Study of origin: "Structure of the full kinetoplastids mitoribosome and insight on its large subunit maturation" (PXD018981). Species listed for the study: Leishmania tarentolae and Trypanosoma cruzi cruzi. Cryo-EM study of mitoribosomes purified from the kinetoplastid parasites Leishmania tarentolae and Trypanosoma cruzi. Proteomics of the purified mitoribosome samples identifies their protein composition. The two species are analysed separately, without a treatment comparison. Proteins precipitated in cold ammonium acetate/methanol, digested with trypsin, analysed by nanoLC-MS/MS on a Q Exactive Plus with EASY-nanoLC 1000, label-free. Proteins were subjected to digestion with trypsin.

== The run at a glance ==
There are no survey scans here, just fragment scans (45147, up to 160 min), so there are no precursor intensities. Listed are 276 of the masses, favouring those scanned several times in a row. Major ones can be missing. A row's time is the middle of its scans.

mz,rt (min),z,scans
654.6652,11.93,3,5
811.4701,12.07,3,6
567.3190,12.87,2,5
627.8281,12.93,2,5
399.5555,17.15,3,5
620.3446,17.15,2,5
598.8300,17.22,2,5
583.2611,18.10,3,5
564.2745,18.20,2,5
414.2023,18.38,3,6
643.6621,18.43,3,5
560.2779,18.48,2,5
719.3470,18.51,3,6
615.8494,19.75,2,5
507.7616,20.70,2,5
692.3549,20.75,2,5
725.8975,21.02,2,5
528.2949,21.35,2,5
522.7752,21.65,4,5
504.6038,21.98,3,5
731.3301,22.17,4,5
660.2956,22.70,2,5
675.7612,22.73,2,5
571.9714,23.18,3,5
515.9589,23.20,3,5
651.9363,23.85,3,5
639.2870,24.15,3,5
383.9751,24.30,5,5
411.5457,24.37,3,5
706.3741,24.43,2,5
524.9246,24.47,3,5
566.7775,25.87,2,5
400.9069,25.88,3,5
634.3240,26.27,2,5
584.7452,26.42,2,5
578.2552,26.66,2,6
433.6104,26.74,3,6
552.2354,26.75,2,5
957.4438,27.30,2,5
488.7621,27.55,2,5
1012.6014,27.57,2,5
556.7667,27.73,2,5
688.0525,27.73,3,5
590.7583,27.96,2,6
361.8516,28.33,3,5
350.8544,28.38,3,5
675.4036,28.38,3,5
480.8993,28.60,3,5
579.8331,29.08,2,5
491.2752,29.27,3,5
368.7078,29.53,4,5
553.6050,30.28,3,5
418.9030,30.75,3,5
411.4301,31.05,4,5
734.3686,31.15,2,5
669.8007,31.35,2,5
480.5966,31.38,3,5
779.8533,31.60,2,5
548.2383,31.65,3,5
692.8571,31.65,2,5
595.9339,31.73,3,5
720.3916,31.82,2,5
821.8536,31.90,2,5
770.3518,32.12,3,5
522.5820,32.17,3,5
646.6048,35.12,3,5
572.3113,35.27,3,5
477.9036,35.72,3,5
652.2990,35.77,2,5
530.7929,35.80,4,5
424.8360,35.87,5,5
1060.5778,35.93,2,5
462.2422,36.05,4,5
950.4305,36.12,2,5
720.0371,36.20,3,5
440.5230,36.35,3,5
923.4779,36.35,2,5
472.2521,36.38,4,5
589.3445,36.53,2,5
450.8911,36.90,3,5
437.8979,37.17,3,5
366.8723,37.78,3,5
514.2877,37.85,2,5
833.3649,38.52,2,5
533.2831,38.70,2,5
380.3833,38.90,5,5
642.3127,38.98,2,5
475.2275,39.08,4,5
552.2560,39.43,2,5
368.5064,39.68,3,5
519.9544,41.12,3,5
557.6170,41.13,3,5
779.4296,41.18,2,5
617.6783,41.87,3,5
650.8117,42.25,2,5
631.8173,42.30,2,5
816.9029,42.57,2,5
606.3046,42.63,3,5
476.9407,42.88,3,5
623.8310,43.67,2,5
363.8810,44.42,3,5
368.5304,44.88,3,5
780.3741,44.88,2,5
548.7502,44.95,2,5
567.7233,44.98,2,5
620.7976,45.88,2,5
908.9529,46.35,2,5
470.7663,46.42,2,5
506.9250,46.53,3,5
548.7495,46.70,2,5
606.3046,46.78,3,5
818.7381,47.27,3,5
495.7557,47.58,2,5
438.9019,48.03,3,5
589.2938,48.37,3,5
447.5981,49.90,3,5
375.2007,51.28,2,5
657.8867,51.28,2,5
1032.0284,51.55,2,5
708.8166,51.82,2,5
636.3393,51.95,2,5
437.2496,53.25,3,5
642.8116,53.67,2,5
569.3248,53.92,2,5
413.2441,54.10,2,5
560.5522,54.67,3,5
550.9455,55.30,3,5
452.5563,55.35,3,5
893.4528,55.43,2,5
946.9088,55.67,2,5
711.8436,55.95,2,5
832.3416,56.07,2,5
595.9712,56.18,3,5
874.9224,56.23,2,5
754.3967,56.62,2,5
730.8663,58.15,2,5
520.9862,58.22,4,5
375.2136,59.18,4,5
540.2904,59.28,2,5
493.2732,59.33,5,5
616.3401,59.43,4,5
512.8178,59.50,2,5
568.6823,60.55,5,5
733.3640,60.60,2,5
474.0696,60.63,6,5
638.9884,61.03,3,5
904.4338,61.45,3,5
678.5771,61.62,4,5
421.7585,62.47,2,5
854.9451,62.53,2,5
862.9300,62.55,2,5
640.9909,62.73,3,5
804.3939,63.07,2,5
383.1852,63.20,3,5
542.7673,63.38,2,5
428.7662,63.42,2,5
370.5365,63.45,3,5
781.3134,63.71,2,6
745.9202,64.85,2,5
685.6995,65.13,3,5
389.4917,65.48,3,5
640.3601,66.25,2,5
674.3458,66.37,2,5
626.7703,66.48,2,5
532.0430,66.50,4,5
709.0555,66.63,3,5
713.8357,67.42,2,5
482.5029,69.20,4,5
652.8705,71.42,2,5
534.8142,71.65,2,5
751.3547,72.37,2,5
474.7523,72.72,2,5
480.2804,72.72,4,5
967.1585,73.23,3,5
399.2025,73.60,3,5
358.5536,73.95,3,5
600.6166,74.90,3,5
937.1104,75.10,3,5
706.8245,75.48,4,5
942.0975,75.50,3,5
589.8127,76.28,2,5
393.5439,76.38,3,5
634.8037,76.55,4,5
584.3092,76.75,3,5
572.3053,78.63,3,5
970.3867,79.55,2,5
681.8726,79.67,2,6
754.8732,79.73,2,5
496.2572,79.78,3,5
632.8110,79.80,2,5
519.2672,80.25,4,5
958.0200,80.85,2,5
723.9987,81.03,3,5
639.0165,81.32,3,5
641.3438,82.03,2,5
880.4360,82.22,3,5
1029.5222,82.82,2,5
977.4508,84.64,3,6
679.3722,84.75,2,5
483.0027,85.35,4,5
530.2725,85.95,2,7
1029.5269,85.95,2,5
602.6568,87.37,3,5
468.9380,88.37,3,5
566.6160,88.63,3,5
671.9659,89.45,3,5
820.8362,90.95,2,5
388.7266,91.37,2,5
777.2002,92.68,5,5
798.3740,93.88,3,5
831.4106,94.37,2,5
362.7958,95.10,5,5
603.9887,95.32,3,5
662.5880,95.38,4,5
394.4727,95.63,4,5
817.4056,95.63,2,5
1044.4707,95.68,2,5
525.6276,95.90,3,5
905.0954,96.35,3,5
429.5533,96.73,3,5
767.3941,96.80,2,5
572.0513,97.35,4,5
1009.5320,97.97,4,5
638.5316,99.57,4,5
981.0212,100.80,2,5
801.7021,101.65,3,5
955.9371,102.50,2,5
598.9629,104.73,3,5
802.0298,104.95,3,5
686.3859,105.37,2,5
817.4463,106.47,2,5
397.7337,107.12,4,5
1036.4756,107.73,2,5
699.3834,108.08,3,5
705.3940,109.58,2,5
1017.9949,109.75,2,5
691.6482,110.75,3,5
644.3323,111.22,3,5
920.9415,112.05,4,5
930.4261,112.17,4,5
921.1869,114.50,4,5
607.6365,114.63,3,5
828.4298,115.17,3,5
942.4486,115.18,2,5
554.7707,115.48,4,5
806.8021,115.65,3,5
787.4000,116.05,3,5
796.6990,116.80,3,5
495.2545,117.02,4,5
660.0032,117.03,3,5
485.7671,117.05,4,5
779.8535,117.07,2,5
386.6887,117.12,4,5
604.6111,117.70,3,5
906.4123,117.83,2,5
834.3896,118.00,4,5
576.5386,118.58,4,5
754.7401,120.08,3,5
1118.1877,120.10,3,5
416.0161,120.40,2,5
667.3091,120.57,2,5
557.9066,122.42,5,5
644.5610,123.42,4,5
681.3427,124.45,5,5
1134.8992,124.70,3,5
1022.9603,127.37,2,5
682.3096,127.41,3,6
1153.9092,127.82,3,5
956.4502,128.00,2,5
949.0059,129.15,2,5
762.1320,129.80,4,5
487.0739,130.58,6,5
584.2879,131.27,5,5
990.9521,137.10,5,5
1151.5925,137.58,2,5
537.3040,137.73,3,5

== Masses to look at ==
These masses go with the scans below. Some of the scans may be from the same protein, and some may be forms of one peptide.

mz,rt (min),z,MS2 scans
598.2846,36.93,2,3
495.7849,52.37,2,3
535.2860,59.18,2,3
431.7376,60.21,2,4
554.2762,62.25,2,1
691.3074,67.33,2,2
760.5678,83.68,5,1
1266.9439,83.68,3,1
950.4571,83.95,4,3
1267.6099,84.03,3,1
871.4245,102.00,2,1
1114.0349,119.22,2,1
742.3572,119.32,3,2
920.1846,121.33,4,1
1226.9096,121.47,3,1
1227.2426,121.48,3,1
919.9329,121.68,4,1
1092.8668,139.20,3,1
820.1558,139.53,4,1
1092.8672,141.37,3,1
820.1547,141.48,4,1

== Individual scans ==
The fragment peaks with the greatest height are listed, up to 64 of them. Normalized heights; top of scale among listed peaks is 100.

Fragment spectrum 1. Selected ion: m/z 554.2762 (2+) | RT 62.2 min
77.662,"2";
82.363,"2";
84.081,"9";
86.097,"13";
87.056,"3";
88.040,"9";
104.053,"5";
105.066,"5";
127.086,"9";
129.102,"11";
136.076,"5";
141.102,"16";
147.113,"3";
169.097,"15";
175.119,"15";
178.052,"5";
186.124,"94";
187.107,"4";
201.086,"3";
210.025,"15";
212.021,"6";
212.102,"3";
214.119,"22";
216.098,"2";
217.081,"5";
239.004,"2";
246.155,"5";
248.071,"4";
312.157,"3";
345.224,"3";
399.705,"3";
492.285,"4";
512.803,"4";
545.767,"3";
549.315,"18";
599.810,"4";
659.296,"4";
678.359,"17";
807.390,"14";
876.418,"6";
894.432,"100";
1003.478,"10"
Rank 1: NVSEEGFVAR
ID confidence: very strong
Annotation: 87.056 a(1) | 169.097 int. VS-H2O | 175.119 y(1) | 186.124 a(2) | 187.107 int. VS | 214.119 b(2) | 217.081 int. SE | 246.155 y(2) | 345.224 y(3) | 492.285 y(4) | 545.767 precursor-NH3^2 | 549.315 y(5) | 678.359 y(6) | 807.390 y(7) | 876.418 y(8)-H2O | 894.432 y(8)

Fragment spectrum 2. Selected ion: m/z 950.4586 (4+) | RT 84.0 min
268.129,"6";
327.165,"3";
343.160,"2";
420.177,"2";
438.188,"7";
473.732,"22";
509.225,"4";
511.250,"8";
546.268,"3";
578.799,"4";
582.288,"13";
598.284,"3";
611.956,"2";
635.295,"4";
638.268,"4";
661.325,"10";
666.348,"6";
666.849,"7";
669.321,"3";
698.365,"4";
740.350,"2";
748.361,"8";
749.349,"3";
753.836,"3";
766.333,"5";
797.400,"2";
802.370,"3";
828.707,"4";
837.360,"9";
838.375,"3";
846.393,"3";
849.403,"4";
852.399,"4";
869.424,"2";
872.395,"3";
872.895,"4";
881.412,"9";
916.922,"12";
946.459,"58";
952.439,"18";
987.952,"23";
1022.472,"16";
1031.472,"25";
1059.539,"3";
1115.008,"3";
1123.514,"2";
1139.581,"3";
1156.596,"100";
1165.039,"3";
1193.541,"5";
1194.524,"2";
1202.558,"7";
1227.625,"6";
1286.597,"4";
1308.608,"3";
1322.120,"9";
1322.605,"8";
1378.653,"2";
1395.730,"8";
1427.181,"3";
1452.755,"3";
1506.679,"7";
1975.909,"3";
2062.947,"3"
Rank 1: NWHAEGAAPSRAEEPSAAAASPSTGPAAPIPTSPSTSGGR
ID confidence: very strong
Annotation: 327.165 int. AAPS | 343.160 int. ASPS | 420.177 b(3)-H2O | 438.188 b(3) | 473.732 y(10)^2 | 509.225 b(4) | 511.250 int. PSTGPA | 546.268 y(6)-H2O | 578.799 y(12)^2 | 635.295 b(19)^3 | 638.268 b(5) | 661.325 y(7) | 698.365 y(15)^2 | 748.361 y(8) | 749.349 b(23)^3 | 753.836 b(14)^2 | 766.333 b(7) | 802.370 b(15)^2 | 837.360 b(8) | 849.403 y(9) | 872.395 b(17)-H2O^2 | 872.895 b(17)-NH3^2 | 881.412 b(17)^2 | 916.922 b(18)^2 | 946.459 y(10) | 952.439 b(19)^2 | 987.952 b(20)^2 | 1022.472 b(21)-H2O^2 | 1031.472 b(21)^2 | 1059.539 y(11) | 1115.008 b(23)-NH3^2 | 1123.514 b(23)^2 | 1139.581 y(12)-NH3 | 1156.596 y(12) | 1165.039 b(24)-H2O^2 | 1193.541 b(25)-H2O^2 | 1202.558 b(25)^2 | 1227.625 y(13) | 1286.597 b(27)^2 | 1322.120 b(28)^2 | 1395.730 y(15) | 1427.181 b(30)^2 | 1452.755 y(16) | 1506.679 b(14)

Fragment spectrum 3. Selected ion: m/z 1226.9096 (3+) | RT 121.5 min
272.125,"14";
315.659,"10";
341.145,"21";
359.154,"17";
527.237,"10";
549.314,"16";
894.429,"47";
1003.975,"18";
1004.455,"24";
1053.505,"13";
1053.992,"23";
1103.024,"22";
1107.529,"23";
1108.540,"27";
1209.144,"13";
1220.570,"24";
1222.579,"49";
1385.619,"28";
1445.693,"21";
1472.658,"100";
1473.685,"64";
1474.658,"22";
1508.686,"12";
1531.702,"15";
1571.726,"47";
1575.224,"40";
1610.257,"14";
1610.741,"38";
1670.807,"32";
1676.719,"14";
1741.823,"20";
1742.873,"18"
Rank 1: VGDSVASGDTWC[Carbamidomethyl]KVETDKAVVSYDNVSEEGFVAR selected as M+2
ID confidence: strong
Annotation: 272.125 b(3) | 341.145 b(4)-H2O | 359.154 b(4) | 549.314 y(5) | 894.429 y(8) | 1003.975 b(19)^2 | 1053.505 b(20)^2 | 1103.024 b(21)^2 | 1107.529 y(10) | 1108.540 y(10) isotope | 1220.570 precursor-NH3^3 | 1222.579 y(11) | 1385.619 y(12) | 1472.658 y(13) | 1571.726 y(14) | 1610.257 y(29)^2 | 1670.807 y(15) | 1741.823 y(16)

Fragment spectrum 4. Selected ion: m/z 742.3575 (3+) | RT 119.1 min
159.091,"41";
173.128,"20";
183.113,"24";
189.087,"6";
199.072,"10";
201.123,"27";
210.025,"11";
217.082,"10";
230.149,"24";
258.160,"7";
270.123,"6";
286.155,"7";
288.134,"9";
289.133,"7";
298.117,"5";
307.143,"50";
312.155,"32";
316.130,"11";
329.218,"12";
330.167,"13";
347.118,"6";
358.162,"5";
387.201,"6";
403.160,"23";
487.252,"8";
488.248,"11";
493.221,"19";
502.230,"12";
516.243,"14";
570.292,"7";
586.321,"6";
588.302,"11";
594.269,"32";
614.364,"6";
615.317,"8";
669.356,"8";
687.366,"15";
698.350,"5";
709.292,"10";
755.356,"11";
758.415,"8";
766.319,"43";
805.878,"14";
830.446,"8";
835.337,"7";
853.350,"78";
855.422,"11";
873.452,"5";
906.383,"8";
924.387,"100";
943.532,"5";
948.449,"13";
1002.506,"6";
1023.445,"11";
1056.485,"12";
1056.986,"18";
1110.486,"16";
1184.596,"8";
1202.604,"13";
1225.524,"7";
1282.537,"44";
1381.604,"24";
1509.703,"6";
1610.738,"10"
Rank 1: ISEWVTKVGDSVASGDTWC[Carbamidomethyl]K
ID confidence: very strong
Annotation: 159.091 immonium W | 173.128 a(2) | 183.113 b(2)-H2O | 189.087 int. SE-CO | 199.072 int. SE-H2O | 201.123 b(2) | 217.082 int. SE | 230.149 int. TK | 258.160 int. WV-CO | 270.123 int. TW-H2O | 286.155 int. WV | 288.134 int. TW | 289.133 y(2)-H2O | 298.117 int. EW-H2O | 307.143 y(2) | 312.155 b(3)-H2O | 316.130 int. EW | 329.218 int. VTK | 330.167 b(3) | 347.118 int. WC[Carbamidomethyl] | 387.201 int. WVT | 403.160 int. SEW | 488.248 a(4) | 493.221 y(3) | 502.230 int. SEWV | 516.243 b(4) | 594.269 y(4) | 615.317 b(5) | 698.350 b(6)-H2O | 709.292 y(5) | 755.356 y(14)^2 | 766.319 y(6) | 805.878 y(15)^2 | 835.337 y(7)-H2O | 853.350 y(7) | 855.422 y(16)^2 | 906.383 y(8)-H2O | 924.387 y(8) | 943.532 b(8) | 948.449 y(17)^2 | 1023.445 y(9) | 1056.485 y(19)^2 | 1056.986 y(19)^2 isotope | 1110.486 y(10) | 1184.596 b(11)-H2O | 1202.604 b(11) | 1225.524 y(11) | 1282.537 y(12) | 1381.604 y(13) | 1509.703 y(14) | 1610.738 y(15)

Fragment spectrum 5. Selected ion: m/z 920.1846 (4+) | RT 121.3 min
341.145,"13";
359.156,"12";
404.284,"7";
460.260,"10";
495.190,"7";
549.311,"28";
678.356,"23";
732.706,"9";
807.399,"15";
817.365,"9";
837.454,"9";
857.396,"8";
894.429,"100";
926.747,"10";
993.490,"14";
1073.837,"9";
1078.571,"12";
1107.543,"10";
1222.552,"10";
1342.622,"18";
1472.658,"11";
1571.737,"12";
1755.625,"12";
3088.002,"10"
Rank 1: VGDSVASGDTWC[Carbamidomethyl]KVETDKAVVSYDNVSEEGFVAR selected as M+1
ID confidence: strong
Annotation: 341.145 b(4)-H2O | 359.156 b(4) | 549.311 y(5) | 678.356 y(6) | 807.399 y(7) | 857.396 b(24)^3 | 894.429 y(8) | 993.490 y(9) | 1073.837 y(29)^3 | 1107.543 y(10) | 1222.552 y(11) | 1342.622 b(25)^2 | 1472.658 y(13) | 1571.737 y(14)

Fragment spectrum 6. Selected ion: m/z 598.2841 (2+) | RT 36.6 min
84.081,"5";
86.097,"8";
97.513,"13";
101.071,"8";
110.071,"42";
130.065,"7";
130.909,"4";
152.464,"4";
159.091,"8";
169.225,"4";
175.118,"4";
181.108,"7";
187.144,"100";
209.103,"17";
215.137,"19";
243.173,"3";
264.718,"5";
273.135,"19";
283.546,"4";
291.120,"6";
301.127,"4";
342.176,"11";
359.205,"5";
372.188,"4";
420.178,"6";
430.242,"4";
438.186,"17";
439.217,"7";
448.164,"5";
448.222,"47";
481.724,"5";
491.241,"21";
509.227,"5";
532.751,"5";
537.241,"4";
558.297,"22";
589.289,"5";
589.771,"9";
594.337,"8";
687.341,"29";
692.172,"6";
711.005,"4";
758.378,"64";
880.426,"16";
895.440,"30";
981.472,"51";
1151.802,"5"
Rank 1: NWHAEGAAPSR
ID confidence: very strong
Annotation: 110.071 immonium H | 159.091 immonium W | 175.118 y(1) | 181.108 int. HA-CO | 209.103 int. HA | 273.135 a(2) | 301.127 b(2) | 342.176 y(3)-NH3 | 359.205 y(3) | 420.178 b(3)-H2O | 430.242 y(4) | 438.186 b(3) | 439.217 y(9)-H2O^2 | 448.222 y(9)^2 | 509.227 b(4) | 532.751 y(10)-NH3^2 | 558.297 y(6) | 589.289 precursor-H2O^2 | 589.771 precursor-NH3^2 | 687.341 y(7) | 758.378 y(8) | 895.440 y(9)

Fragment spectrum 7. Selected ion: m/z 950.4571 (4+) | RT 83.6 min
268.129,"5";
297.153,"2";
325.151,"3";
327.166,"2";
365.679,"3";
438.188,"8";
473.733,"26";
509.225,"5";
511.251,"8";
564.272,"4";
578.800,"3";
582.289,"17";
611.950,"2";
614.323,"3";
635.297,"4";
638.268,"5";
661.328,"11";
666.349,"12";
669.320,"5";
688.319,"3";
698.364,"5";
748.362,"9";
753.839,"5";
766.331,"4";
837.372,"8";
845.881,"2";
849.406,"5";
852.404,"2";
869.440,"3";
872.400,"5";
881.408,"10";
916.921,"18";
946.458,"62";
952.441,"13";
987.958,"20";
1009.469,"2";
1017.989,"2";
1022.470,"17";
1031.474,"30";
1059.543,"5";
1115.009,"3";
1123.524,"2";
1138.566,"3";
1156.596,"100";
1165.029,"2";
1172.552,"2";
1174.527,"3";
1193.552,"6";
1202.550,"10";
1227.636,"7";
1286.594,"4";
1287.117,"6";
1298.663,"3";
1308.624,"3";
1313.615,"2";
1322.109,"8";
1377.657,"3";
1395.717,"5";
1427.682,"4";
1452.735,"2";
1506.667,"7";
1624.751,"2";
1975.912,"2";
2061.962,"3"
The same precursor as scan 2 and at about the same time. The peaks in common include scan 2's y(10)^2, y(11), y(12), y(12)^2, y(13), y(15), y(15)^2 and y(16).
Rank 1: NWHAEGAAPSRAEEPSAAAASPSTGPAAPIPTSPSTSGGR
ID confidence: very strong
Annotation: 297.153 int. GAAP | 327.166 int. AAPS | 365.679 y(8)-H2O^2 | 438.188 b(3) | 473.733 y(10)^2 | 509.225 b(4) | 511.251 int. PSTGPA | 564.272 y(6) | 578.800 y(12)^2 | 614.323 y(13)^2 | 635.297 b(19)^3 | 638.268 b(5) | 661.328 y(7) | 698.364 y(15)^2 | 748.362 y(8) | 753.839 b(14)^2 | 766.331 b(7) | 837.372 b(8) | 845.881 b(16)^2 | 849.406 y(9) | 869.440 y(19)^2 | 872.400 b(17)-H2O^2 | 881.408 b(17)^2 | 916.921 b(18)^2 | 946.458 y(10) | 952.441 b(19)^2 | 987.958 b(20)^2 | 1022.470 b(21)-H2O^2 | 1031.474 b(21)^2 | 1059.543 y(11) | 1115.009 b(23)-NH3^2 | 1123.524 b(23)^2 | 1156.596 y(12) | 1165.029 b(24)-H2O^2 | 1193.552 b(25)-H2O^2 | 1202.550 b(25)^2 | 1227.636 y(13) | 1286.594 b(27)^2 | 1298.663 y(14) | 1313.615 b(28)-NH3^2 | 1322.109 b(28)^2 | 1395.717 y(15) | 1452.735 y(16) | 1506.667 b(14) | 2061.962 b(21)

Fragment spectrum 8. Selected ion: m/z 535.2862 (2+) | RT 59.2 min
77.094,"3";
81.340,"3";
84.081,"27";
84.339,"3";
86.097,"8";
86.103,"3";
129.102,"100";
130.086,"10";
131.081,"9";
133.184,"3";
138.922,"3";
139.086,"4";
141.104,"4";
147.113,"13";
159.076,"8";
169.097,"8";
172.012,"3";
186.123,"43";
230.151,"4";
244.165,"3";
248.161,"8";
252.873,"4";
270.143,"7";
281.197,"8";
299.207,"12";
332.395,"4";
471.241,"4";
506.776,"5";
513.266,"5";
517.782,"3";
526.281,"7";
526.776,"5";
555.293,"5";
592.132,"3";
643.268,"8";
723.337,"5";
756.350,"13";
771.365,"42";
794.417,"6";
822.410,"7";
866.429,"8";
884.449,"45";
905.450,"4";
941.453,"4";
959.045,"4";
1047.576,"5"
Rank 1: GKISEWVTK, carrying a sodium ion in place of a proton (+21.982 Da) at an undetermined site
ID confidence: strong
Annotation: 84.081 immonium K-NH3 | 86.097 immonium L/I | 129.102 y(1)-H2O | 130.086 y(1)-NH3 | 147.113 y(1) | 169.097 b(2)-NH3 | 186.123 b(2) | 230.151 y(2)-H2O | 248.161 y(2) | 281.197 b(3)-H2O | 299.207 b(3) | 506.776 y(8)^2 | 526.281 precursor-H2O^2 | 526.776 precursor-NH3^2 | 723.337 b(6) | 771.365 y(6) | 794.417 a(7) | 822.410 b(7) | 884.449 y(7) | 905.450 b(8)-H2O

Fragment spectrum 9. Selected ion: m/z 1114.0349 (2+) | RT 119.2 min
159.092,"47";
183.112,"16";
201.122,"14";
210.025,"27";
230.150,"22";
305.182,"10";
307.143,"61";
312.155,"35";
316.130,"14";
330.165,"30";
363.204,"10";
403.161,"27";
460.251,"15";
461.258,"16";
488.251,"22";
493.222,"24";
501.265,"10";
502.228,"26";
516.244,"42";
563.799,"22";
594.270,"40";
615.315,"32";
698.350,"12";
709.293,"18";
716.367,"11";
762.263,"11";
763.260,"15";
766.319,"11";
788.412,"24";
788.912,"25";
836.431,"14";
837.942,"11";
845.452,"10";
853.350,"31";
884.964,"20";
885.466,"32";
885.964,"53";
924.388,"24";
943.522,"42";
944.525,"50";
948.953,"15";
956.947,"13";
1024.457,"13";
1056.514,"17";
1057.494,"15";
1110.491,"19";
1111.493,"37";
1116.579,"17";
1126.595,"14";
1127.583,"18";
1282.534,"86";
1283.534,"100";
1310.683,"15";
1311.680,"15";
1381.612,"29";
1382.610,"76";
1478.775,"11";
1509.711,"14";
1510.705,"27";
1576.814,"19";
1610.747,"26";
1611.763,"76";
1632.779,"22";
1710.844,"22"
Rank 1: ISEWVTKVGDSVASGDTWC[Carbamidomethyl]K selected as M+2
ID confidence: very strong
Annotation: 159.092 immonium W | 183.112 b(2)-H2O | 201.122 b(2) | 307.143 y(2) | 312.155 b(3)-H2O | 330.165 b(3) | 403.161 int. SEW | 488.251 a(4) | 493.222 y(3) | 502.228 int. SEWV | 516.244 b(4) | 594.270 y(4) | 615.315 b(5) | 698.350 b(6)-H2O | 709.293 y(5) | 716.367 b(6) | 766.319 y(6) | 853.350 y(7) | 924.388 y(8) | 943.522 b(8) | 944.525 b(8) isotope | 1110.491 y(10) | 1111.493 y(10) isotope | 1282.534 y(12) | 1283.534 y(12) isotope | 1381.612 y(13) | 1382.610 y(13) isotope | 1509.711 y(14) | 1510.705 y(14) isotope | 1610.747 y(15) | 1611.763 y(15) isotope

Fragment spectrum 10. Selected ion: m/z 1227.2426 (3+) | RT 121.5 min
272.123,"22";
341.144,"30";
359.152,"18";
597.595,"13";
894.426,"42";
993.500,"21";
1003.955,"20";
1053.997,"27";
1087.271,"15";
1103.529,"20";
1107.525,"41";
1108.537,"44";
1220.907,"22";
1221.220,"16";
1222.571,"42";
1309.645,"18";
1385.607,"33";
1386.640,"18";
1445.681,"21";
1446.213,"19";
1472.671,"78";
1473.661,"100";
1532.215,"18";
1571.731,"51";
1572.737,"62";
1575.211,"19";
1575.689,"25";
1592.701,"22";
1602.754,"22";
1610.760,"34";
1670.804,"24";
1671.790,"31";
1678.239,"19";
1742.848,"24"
Rank 1: VGDSVASGDTWC[Carbamidomethyl]KVETDKAVVSYDNVSEEGFVAR selected as M+3
ID confidence: strong
Other candidates: VGDSVASGDTWC[Carbamidomethyl]KVETDKAVVSYDN[Deamidated]VSEEGFVAR selected as M+2 (very weak)
Annotation (best match): 272.123 b(3) | 341.144 b(4)-H2O | 359.152 b(4) | 894.426 y(8) | 993.500 y(9) | 1003.955 b(19)^2 | 1107.525 y(10) | 1108.537 y(10) isotope | 1222.571 y(11) | 1385.607 y(12) | 1472.671 y(13) | 1571.731 y(14) | 1572.737 y(14) isotope | 1670.804 y(15)

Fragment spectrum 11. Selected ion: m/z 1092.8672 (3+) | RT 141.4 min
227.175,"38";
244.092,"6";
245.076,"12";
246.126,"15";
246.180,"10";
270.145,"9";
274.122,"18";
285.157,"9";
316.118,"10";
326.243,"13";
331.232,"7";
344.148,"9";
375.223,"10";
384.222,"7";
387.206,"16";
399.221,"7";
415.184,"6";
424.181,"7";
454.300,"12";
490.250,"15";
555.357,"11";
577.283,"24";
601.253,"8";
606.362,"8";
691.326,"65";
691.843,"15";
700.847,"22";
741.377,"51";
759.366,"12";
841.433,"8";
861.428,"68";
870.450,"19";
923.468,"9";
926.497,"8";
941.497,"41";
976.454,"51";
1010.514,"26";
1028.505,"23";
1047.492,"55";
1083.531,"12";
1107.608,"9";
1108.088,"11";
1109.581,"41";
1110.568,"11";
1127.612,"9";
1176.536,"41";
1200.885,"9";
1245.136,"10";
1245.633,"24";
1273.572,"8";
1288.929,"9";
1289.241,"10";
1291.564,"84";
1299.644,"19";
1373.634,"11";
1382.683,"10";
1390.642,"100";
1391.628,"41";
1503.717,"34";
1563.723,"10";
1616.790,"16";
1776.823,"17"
Rank 1: IIVQTGEEASVGDTVC[Carbamidomethyl]LIVDEADGINSDEVK selected as M+1
ID confidence: weak
Other candidates: ILVQTGEEASVGDTVC[Carbamidomethyl]LIVDEADGINSDEVK selected as M+1 (weak)
Annotation (best match): 227.175 b(2) | 244.092 int. ADG | 245.076 int. DE | 246.126 int. C[Carbamidomethyl]L-CO | 246.180 y(2) | 274.122 int. C[Carbamidomethyl]L | 285.157 int. GIN | 326.243 b(3) | 375.223 y(3) | 387.206 int. C[Carbamidomethyl]LI | 415.184 int. VDEA | 454.300 b(4) | 490.250 y(4) | 555.357 b(5) | 577.283 y(5) | 691.326 y(6) | 861.428 y(8) | 870.450 b(8) | 923.468 b(9)-H2O | 941.497 b(9) | 976.454 y(9) | 1010.514 b(10)-H2O | 1047.492 y(10) | 1109.581 b(11)-H2O | 1110.568 b(11)-NH3 | 1176.536 y(11) | 1291.564 y(12) | 1299.644 b(13) | 1382.683 b(14)-H2O | 1390.642 y(13) | 1503.717 y(14) | 1616.790 y(15) | 1776.823 y(16)

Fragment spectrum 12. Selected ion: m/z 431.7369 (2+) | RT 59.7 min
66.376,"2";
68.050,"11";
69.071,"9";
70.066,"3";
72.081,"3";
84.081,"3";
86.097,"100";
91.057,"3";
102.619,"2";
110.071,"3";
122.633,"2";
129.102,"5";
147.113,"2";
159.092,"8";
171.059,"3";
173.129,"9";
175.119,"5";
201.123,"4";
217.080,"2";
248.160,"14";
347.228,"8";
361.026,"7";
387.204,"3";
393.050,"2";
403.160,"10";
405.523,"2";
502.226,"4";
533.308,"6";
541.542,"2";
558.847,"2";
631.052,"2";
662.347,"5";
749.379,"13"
Rank 1: ISEWVTK
ID confidence: very strong
Annotation: 72.081 immonium V | 84.081 immonium K-NH3 | 86.097 immonium L/I | 129.102 y(1)-H2O | 147.113 y(1) | 159.092 immonium W | 173.129 a(2) | 201.123 b(2) | 217.080 int. SE | 248.160 y(2) | 347.228 y(3) | 387.204 int. WVT | 403.160 int. SEW | 502.226 int. SEWV | 533.308 y(4) | 662.347 y(5) | 749.379 y(6)

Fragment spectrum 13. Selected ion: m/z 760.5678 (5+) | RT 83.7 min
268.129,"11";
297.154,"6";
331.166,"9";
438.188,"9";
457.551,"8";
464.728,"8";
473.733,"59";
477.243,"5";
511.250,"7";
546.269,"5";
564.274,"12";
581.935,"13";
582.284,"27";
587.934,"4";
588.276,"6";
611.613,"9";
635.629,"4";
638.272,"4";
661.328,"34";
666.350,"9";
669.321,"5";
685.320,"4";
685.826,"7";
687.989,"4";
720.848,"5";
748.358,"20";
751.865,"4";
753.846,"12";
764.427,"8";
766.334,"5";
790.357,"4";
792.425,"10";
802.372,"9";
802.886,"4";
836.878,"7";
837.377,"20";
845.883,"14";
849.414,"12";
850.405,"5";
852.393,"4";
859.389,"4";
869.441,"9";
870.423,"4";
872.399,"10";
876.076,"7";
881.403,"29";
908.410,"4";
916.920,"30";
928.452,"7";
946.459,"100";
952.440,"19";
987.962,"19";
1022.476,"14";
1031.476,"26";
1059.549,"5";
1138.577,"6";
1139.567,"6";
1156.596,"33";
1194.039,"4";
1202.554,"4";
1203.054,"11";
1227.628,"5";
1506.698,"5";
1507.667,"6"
Same neutral mass as scan 2, at another charge and at about the same time. Recurring here: scan 2's y(7), y(8), y(9), y(10), y(10)^2, y(11), y(12) and y(13).
Rank 1: NWHAEGAAPSRAEEPSAAAASPSTGPAAPIPTSPSTSGGR
ID confidence: very strong
Annotation: 297.154 int. GAAP | 331.166 y(7)^2 | 438.188 b(3) | 464.728 y(10)-H2O^2 | 473.733 y(10)^2 | 477.243 y(5) | 511.250 int. PSTGPA | 546.269 y(6)-H2O | 564.274 y(6) | 587.934 b(17)^3 | 611.613 b(18)^3 | 638.272 b(5) | 661.328 y(7) | 687.989 b(21)^3 | 748.358 y(8) | 753.846 b(14)^2 | 766.334 b(7) | 802.372 b(15)^2 | 836.878 b(16)-H2O^2 | 837.377 b(8) | 845.883 b(16)^2 | 849.414 y(9) | 869.441 y(19)^2 | 872.399 b(17)-H2O^2 | 881.403 b(17)^2 | 908.410 b(18)-NH3^2 | 916.920 b(18)^2 | 928.452 y(10)-H2O | 946.459 y(10) | 952.440 b(19)^2 | 987.962 b(20)^2 | 1022.476 b(21)-H2O^2 | 1031.476 b(21)^2 | 1059.549 y(11) | 1138.577 y(12)-H2O | 1139.567 y(12)-NH3 | 1156.596 y(12) | 1194.039 b(25)-NH3^2 | 1202.554 b(25)^2 | 1203.054 b(25)^2 isotope | 1227.628 y(13) | 1506.698 b(14)

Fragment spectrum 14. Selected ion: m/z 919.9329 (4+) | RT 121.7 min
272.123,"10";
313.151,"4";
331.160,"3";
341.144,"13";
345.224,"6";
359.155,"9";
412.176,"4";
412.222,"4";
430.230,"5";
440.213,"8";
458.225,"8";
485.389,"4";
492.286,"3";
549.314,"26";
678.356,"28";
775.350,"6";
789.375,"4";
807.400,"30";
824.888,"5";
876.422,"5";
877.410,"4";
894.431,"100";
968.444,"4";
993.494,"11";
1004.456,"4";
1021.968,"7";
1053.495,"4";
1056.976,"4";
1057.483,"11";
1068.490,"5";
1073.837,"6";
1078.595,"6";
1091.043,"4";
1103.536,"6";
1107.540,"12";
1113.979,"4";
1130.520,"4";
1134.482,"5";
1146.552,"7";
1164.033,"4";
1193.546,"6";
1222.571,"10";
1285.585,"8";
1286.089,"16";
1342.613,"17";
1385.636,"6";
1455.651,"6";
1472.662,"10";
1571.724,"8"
Against scan 1, the neutral mass is about 2569.16 Da heavier. Recurring here: scan 1's y(3), y(4), y(5), y(6), y(7) and y(8).
Rank 1: VGDSVASGDTWC[Carbamidomethyl]KVETDKAVVSYDNVSEEGFVAR
ID confidence: strong
Annotation: 272.123 b(3) | 331.160 a(4) | 341.144 b(4)-H2O | 345.224 y(3) | 359.155 b(4) | 430.230 a(5) | 440.213 b(5)-H2O | 458.225 b(5) | 492.286 y(4) | 549.314 y(5) | 678.356 y(6) | 807.400 y(7) | 876.422 y(8)-H2O | 877.410 y(8)-NH3 | 894.431 y(8) | 968.444 b(18)^2 | 993.494 y(9) | 1053.495 b(20)^2 | 1073.837 y(29)^3 | 1107.540 y(10) | 1146.552 b(22)^2 | 1222.571 y(11) | 1285.585 b(24)^2 | 1286.089 b(24)^2 isotope | 1342.613 b(25)^2 | 1385.636 y(12) | 1455.651 y(13)-NH3 | 1472.662 y(13) | 1571.724 y(14)

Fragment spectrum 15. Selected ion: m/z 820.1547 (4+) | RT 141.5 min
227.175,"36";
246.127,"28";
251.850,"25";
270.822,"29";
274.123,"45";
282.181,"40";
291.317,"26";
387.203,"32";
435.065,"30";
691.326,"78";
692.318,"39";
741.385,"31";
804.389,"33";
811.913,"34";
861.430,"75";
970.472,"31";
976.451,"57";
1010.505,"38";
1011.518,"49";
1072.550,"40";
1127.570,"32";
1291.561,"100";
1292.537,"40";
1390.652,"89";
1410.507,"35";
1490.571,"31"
Rank 1: IIVQTGEEASVGDTVC[Carbamidomethyl]LIVDEADGINSDEVK selected as M+2
ID confidence: very weak
Other candidates: ILVQTGEEASVGDTVC[Carbamidomethyl]LIVDEADGINSDEVK selected as M+2 (very weak)
Annotation (best match): 227.175 b(2) | 246.127 int. C[Carbamidomethyl]L-CO | 274.123 int. C[Carbamidomethyl]L | 387.203 int. C[Carbamidomethyl]LI | 691.326 y(6) | 861.430 y(8) | 976.451 y(9) | 1010.505 b(10)-H2O | 1291.561 y(12)

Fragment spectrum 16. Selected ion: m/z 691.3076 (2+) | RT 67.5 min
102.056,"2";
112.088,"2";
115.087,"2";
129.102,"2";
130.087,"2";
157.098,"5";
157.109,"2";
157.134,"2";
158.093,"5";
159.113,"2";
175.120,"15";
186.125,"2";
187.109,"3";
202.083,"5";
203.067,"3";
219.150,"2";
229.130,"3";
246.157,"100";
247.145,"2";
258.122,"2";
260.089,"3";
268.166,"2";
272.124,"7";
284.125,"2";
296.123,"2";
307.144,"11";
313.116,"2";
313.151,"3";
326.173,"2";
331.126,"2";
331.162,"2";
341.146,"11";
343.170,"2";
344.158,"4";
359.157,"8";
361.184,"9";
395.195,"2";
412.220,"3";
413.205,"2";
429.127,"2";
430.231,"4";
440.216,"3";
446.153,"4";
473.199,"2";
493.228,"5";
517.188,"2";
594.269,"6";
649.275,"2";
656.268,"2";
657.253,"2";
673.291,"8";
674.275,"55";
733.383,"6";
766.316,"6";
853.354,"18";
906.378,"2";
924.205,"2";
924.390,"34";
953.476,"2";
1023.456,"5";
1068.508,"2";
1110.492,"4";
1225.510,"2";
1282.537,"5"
Compared with scan 4, the neutral mass is about 843.45 Da lighter. Recurring here: scan 4's y(4), y(6), y(7), y(8), y(9), y(10), y(11) and y(12). Moved by the same mass: scan 4's b(11) to 359.157 (b(4) here).
Rank 1: VGDSVASGDTWC[Carbamidomethyl]K
ID confidence: very strong
Annotation: 129.102 a(2) | 130.087 y(1)-NH3 | 157.098 b(2) | 260.089 int. GDS | 272.124 b(3) | 307.144 y(2) | 331.126 int. ASGD | 331.162 a(4) | 341.146 b(4)-H2O | 359.157 b(4) | 440.216 b(5)-H2O | 493.228 y(3) | 594.269 y(4) | 766.316 y(6) | 853.354 y(7) | 906.378 y(8)-H2O | 924.390 y(8) | 1023.456 y(9) | 1110.492 y(10) | 1225.510 y(11) | 1282.537 y(12)

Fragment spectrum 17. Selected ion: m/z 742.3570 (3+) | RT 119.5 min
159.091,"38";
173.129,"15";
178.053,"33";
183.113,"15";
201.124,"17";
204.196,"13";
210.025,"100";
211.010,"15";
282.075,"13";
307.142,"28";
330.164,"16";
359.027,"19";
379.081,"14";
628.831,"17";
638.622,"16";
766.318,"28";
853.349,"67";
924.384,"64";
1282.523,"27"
Same precursor as scan 4 and at about the same time. The peaks in common include that scan's b(2), b(3), y(2), y(6), y(7), y(8) and y(12).
Rank 1: ISEWVTKVGDSVASGDTWC[Carbamidomethyl]K
ID confidence: strong
Annotation: 159.091 immonium W | 173.129 a(2) | 183.113 b(2)-H2O | 201.124 b(2) | 307.142 y(2) | 330.164 b(3) | 766.318 y(6) | 853.349 y(7) | 924.384 y(8) | 1282.523 y(12)

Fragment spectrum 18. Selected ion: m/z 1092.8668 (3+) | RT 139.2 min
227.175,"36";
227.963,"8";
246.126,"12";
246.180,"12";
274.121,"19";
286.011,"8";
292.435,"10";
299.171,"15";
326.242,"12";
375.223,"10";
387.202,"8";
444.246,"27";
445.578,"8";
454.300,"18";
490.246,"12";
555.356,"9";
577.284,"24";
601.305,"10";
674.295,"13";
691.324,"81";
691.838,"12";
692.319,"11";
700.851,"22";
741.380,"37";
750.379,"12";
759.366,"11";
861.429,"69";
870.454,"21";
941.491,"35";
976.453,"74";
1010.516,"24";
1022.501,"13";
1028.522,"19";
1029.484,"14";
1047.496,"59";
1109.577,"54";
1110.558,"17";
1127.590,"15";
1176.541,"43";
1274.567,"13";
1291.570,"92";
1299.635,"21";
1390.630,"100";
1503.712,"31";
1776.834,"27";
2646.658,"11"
Rank 1: IIVQTGEEASVGDTVC[Carbamidomethyl]LIVDEADGINSDEVK selected as M+1
ID confidence: weak
Other candidates: ILVQTGEEASVGDTVC[Carbamidomethyl]LIVDEADGINSDEVK selected as M+1 (weak)
Annotation (best match): 227.175 b(2) | 246.126 int. C[Carbamidomethyl]L-CO | 246.180 y(2) | 274.121 int. C[Carbamidomethyl]L | 326.242 b(3) | 375.223 y(3) | 387.202 int. C[Carbamidomethyl]LI | 454.300 b(4) | 490.246 y(4) | 577.284 y(5) | 674.295 y(6)-NH3 | 691.324 y(6) | 861.429 y(8) | 870.454 b(8) | 941.491 b(9) | 976.453 y(9) | 1010.516 b(10)-H2O | 1028.522 b(10) | 1029.484 y(10)-H2O | 1047.496 y(10) | 1109.577 b(11)-H2O | 1110.558 b(11)-NH3 | 1127.590 b(11) | 1176.541 y(11) | 1291.570 y(12) | 1299.635 b(13) | 1390.630 y(13) | 1503.712 y(14) | 1776.834 y(16)

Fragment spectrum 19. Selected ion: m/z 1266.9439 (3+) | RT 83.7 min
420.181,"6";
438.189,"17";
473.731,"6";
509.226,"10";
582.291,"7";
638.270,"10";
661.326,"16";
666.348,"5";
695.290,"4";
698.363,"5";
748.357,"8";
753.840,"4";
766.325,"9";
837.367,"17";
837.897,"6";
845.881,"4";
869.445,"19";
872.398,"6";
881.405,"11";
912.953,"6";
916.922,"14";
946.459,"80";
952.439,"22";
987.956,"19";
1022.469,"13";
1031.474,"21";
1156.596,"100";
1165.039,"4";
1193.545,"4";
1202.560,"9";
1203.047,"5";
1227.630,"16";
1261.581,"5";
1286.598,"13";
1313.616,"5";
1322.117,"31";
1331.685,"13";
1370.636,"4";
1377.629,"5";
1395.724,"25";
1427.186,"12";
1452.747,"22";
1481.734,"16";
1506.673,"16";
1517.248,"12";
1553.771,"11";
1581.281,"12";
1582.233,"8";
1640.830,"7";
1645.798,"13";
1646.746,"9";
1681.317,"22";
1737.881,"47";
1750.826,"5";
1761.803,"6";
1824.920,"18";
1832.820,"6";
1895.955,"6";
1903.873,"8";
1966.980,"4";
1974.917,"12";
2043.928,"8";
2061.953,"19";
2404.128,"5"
The same neutral mass as scan 2, at another charge and at about the same time. Recurring here: scan 2's y(8), y(10), y(10)^2, y(12), y(13), y(15), y(15)^2 and y(16).
Rank 1: NWHAEGAAPSRAEEPSAAAASPSTGPAAPIPTSPSTSGGR
ID confidence: very strong
Annotation: 420.181 b(3)-H2O | 438.189 b(3) | 473.731 y(10)^2 | 509.226 b(4) | 638.270 b(5) | 661.326 y(7) | 695.290 b(6) | 698.363 y(15)^2 | 748.357 y(8) | 753.840 b(14)^2 | 766.325 b(7) | 837.367 b(8) | 845.881 b(16)^2 | 869.445 y(19)^2 | 872.398 b(17)-H2O^2 | 881.405 b(17)^2 | 912.953 y(20)^2 | 916.922 b(18)^2 | 946.459 y(10) | 952.439 b(19)^2 | 987.956 b(20)^2 | 1022.469 b(21)-H2O^2 | 1031.474 b(21)^2 | 1156.596 y(12) | 1165.039 b(24)-H2O^2 | 1193.545 b(25)-H2O^2 | 1202.560 b(25)^2 | 1227.630 y(13) | 1286.598 b(27)^2 | 1313.616 b(28)-NH3^2 | 1322.117 b(28)^2 | 1370.636 b(29)^2 | 1377.629 b(13) | 1395.724 y(15) | 1427.186 b(30)^2 | 1452.747 y(16) | 1481.734 y(32)^2 | 1506.673 b(14) | 1517.248 y(33)^2 | 1581.281 y(35)^2 | 1640.830 y(18) | 1645.798 y(36)^2 | 1681.317 y(37)^2 | 1737.881 y(19) | 1761.803 b(17) | 1824.920 y(20) | 1832.820 b(18) | 1895.955 y(21) | 1903.873 b(19) | 1966.980 y(22) | 1974.917 b(20) | 2043.928 b(21)-H2O | 2061.953 b(21)

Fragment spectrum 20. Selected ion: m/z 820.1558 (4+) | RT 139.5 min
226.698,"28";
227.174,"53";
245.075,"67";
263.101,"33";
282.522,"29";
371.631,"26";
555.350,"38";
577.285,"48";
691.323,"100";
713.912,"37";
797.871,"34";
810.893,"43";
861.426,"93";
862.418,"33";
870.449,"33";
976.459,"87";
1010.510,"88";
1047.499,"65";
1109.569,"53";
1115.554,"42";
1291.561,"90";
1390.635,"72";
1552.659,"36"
Rank 1: IIVQTGEEASVGDTVC[Carbamidomethyl]LIVDEADGINSDEVK selected as M+2
ID confidence: weak
Other candidates: ILVQTGEEASVGDTVC[Carbamidomethyl]LIVDEADGINSDEVK selected as M+2 (weak)
Annotation (best match): 227.174 b(2) | 245.075 int. DE | 555.350 b(5) | 577.285 y(5) | 691.323 y(6) | 861.426 y(8) | 870.449 b(8) | 976.459 y(9) | 1010.510 b(10)-H2O | 1047.499 y(10) | 1109.569 b(11)-H2O | 1291.561 y(12) | 1390.635 y(13)

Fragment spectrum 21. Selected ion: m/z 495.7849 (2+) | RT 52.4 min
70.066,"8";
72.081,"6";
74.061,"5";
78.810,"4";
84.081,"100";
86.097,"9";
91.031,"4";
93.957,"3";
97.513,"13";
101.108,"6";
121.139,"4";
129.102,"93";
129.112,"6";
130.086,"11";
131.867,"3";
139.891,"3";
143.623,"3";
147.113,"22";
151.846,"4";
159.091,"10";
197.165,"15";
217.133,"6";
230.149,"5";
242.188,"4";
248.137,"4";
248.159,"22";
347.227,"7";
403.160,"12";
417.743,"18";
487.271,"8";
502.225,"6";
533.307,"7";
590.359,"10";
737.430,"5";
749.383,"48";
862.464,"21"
Against scan 12, this peptide measures about 128.10 Da heavier. Shared peaks include scan 12's y(1), y(2), y(3), y(4) and y(6).
Rank 1: KISEWVTK
ID confidence: very strong
Annotation: 72.081 immonium V | 74.061 immonium T | 84.081 immonium K-NH3 | 86.097 immonium L/I | 101.108 a(1) | 129.102 y(1)-H2O | 130.086 y(1)-NH3 | 147.113 y(1) | 159.091 immonium W | 230.149 y(2)-H2O | 242.188 b(2) | 248.159 y(2) | 347.227 y(3) | 403.160 int. SEW | 487.271 precursor-NH3^2 | 502.225 int. SEWV | 533.307 y(4) | 749.383 y(6) | 862.464 y(7)

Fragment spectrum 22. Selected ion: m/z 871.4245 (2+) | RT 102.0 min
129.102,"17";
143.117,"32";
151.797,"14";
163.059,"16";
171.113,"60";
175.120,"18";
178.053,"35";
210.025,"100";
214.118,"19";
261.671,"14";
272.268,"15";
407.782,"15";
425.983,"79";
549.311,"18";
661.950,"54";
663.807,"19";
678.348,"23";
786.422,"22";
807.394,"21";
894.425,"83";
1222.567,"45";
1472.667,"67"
Against scan 1, the neutral mass is about 634.30 Da heavier. The peaks in common include that scan's y(1), y(5), y(6), y(7) and y(8).
Rank 1: AVVSYDNVSEEGFVAR
ID confidence: very strong
Annotation: 143.117 a(2) | 171.113 b(2) | 175.120 y(1) | 214.118 int. NV | 549.311 y(5) | 678.348 y(6) | 807.394 y(7) | 894.425 y(8) | 1222.567 y(11) | 1472.667 y(13)

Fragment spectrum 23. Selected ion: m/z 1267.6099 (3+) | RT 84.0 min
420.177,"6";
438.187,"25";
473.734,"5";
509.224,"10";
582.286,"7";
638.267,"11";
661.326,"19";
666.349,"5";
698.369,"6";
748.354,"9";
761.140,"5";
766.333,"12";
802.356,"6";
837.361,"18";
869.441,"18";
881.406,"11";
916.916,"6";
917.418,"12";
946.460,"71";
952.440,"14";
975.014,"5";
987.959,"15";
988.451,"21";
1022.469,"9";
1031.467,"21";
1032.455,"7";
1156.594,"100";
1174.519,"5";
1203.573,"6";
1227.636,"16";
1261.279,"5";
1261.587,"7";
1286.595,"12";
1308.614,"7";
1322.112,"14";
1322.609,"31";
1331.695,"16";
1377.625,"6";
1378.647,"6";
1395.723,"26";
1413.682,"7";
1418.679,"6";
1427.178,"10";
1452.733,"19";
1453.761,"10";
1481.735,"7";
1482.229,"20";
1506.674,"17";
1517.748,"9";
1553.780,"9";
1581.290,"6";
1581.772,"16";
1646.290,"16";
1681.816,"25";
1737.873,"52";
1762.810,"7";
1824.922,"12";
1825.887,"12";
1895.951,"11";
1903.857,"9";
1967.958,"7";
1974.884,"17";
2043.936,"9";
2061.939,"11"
Rank 1: NWHAEGAAPSRAEEPSAAAASPSTGPAAPIPTSPSTSGGR selected as M+2
ID confidence: very strong
Annotation: 420.177 b(3)-H2O | 438.187 b(3) | 473.734 y(10)^2 | 509.224 b(4) | 638.267 b(5) | 661.326 y(7) | 698.369 y(15)^2 | 748.354 y(8) | 766.333 b(7) | 802.356 b(15)^2 | 837.361 b(8) | 869.441 y(19)^2 | 881.406 b(17)^2 | 916.916 b(18)^2 | 917.418 b(18)^2 isotope | 946.460 y(10) | 952.440 b(19)^2 | 987.959 b(20)^2 | 1022.469 b(21)-H2O^2 | 1031.467 b(21)^2 | 1156.594 y(12) | 1227.636 y(13) | 1261.279 precursor-NH3^3 | 1286.595 b(27)^2 | 1322.112 b(28)^2 | 1322.609 b(28)^2 isotope | 1377.625 b(13) | 1395.723 y(15) | 1418.679 b(30)-NH3^2 | 1427.178 b(30)^2 | 1452.733 y(16) | 1481.735 y(32)^2 | 1482.229 y(32)^2 isotope | 1506.674 b(14) | 1553.780 y(17) | 1581.290 y(35)^2 | 1737.873 y(19) | 1824.922 y(20) | 1895.951 y(21) | 1903.857 b(19) | 1974.884 b(20) | 2043.936 b(21)-H2O | 2061.939 b(21)

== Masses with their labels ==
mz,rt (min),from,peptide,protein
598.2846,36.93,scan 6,NWHAEGAAPSR,dihydrolipoyllysine-residue acetyltransferase (A0A7J6Y4U5)
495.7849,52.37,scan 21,KISEWVTK,dihydrolipoyllysine-residue acetyltransferase (A0A7J6Y4U5)
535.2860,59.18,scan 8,"GKISEWVTK plus a sodium ion in place of a proton (+21.982 Da), site not determined",dihydrolipoyllysine-residue acetyltransferase (A0A7J6Y4U5)
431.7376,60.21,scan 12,ISEWVTK,dihydrolipoyllysine-residue acetyltransferase (A0A7J6Y4U5)
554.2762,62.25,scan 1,NVSEEGFVAR,dihydrolipoyllysine-residue acetyltransferase (A0A7J6Y4U5)
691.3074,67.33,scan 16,VGDSVASGDTWC[Carbamidomethyl]K,dihydrolipoyllysine-residue acetyltransferase (A0A7J6Y4U5)
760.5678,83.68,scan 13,NWHAEGAAPSRAEEPSAAAASPSTGPAAPIPTSPSTSGGR,dihydrolipoyllysine-residue acetyltransferase (A0A7J6Y4U5)
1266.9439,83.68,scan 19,NWHAEGAAPSRAEEPSAAAASPSTGPAAPIPTSPSTSGGR,dihydrolipoyllysine-residue acetyltransferase (A0A7J6Y4U5)
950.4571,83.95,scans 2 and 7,NWHAEGAAPSRAEEPSAAAASPSTGPAAPIPTSPSTSGGR,dihydrolipoyllysine-residue acetyltransferase (A0A7J6Y4U5)
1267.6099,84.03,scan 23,NWHAEGAAPSRAEEPSAAAASPSTGPAAPIPTSPSTSGGR selected as M+2,dihydrolipoyllysine-residue acetyltransferase (A0A7J6Y4U5)
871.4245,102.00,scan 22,AVVSYDNVSEEGFVAR,dihydrolipoyllysine-residue acetyltransferase (A0A7J6Y4U5)
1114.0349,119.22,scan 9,ISEWVTKVGDSVASGDTWC[Carbamidomethyl]K selected as M+2,dihydrolipoyllysine-residue acetyltransferase (A0A7J6Y4U5)
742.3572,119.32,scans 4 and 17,ISEWVTKVGDSVASGDTWC[Carbamidomethyl]K,dihydrolipoyllysine-residue acetyltransferase (A0A7J6Y4U5)
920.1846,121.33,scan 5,VGDSVASGDTWC[Carbamidomethyl]KVETDKAVVSYDNVSEEGFVAR selected as M+1,dihydrolipoyllysine-residue acetyltransferase (A0A7J6Y4U5)
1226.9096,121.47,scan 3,VGDSVASGDTWC[Carbamidomethyl]KVETDKAVVSYDNVSEEGFVAR selected as M+2,dihydrolipoyllysine-residue acetyltransferase (A0A7J6Y4U5)
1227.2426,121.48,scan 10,VGDSVASGDTWC[Carbamidomethyl]KVETDKAVVSYDNVSEEGFVAR selected as M+3,dihydrolipoyllysine-residue acetyltransferase (A0A7J6Y4U5)
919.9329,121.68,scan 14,VGDSVASGDTWC[Carbamidomethyl]KVETDKAVVSYDNVSEEGFVAR,dihydrolipoyllysine-residue acetyltransferase (A0A7J6Y4U5)
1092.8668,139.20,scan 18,IIVQTGEEASVGDTVC[Carbamidomethyl]LIVDEADGINSDEVK selected as M+1 (I or L uncertain),dihydrolipoyllysine-residue acetyltransferase (A0A7J6Y4U5)
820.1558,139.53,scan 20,IIVQTGEEASVGDTVC[Carbamidomethyl]LIVDEADGINSDEVK selected as M+2 (I or L uncertain),dihydrolipoyllysine-residue acetyltransferase (A0A7J6Y4U5)
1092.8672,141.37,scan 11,IIVQTGEEASVGDTVC[Carbamidomethyl]LIVDEADGINSDEVK selected as M+1 (I or L uncertain),dihydrolipoyllysine-residue acetyltransferase (A0A7J6Y4U5)
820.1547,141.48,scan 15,IIVQTGEEASVGDTVC[Carbamidomethyl]LIVDEADGINSDEVK selected as M+2 (only a guess),"dihydrolipoyllysine-residue acetyltransferase (A0A7J6Y4U5), if the peptide is right"

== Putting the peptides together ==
- Scans 1, 2, 3, 4, 5, 6, 7, 8, 9, 10, 11, 12, 13, 14, 16, 17, 18, 19, 20, 21, 22 and 23: 11 peptides of dihydrolipoyllysine-residue acetyltransferase (ECC02_005820, A0A7J6Y4U5, Trypanosoma cruzi). These scans cover residues 37-150 of its 471 residues. Scan 15 may belong here too.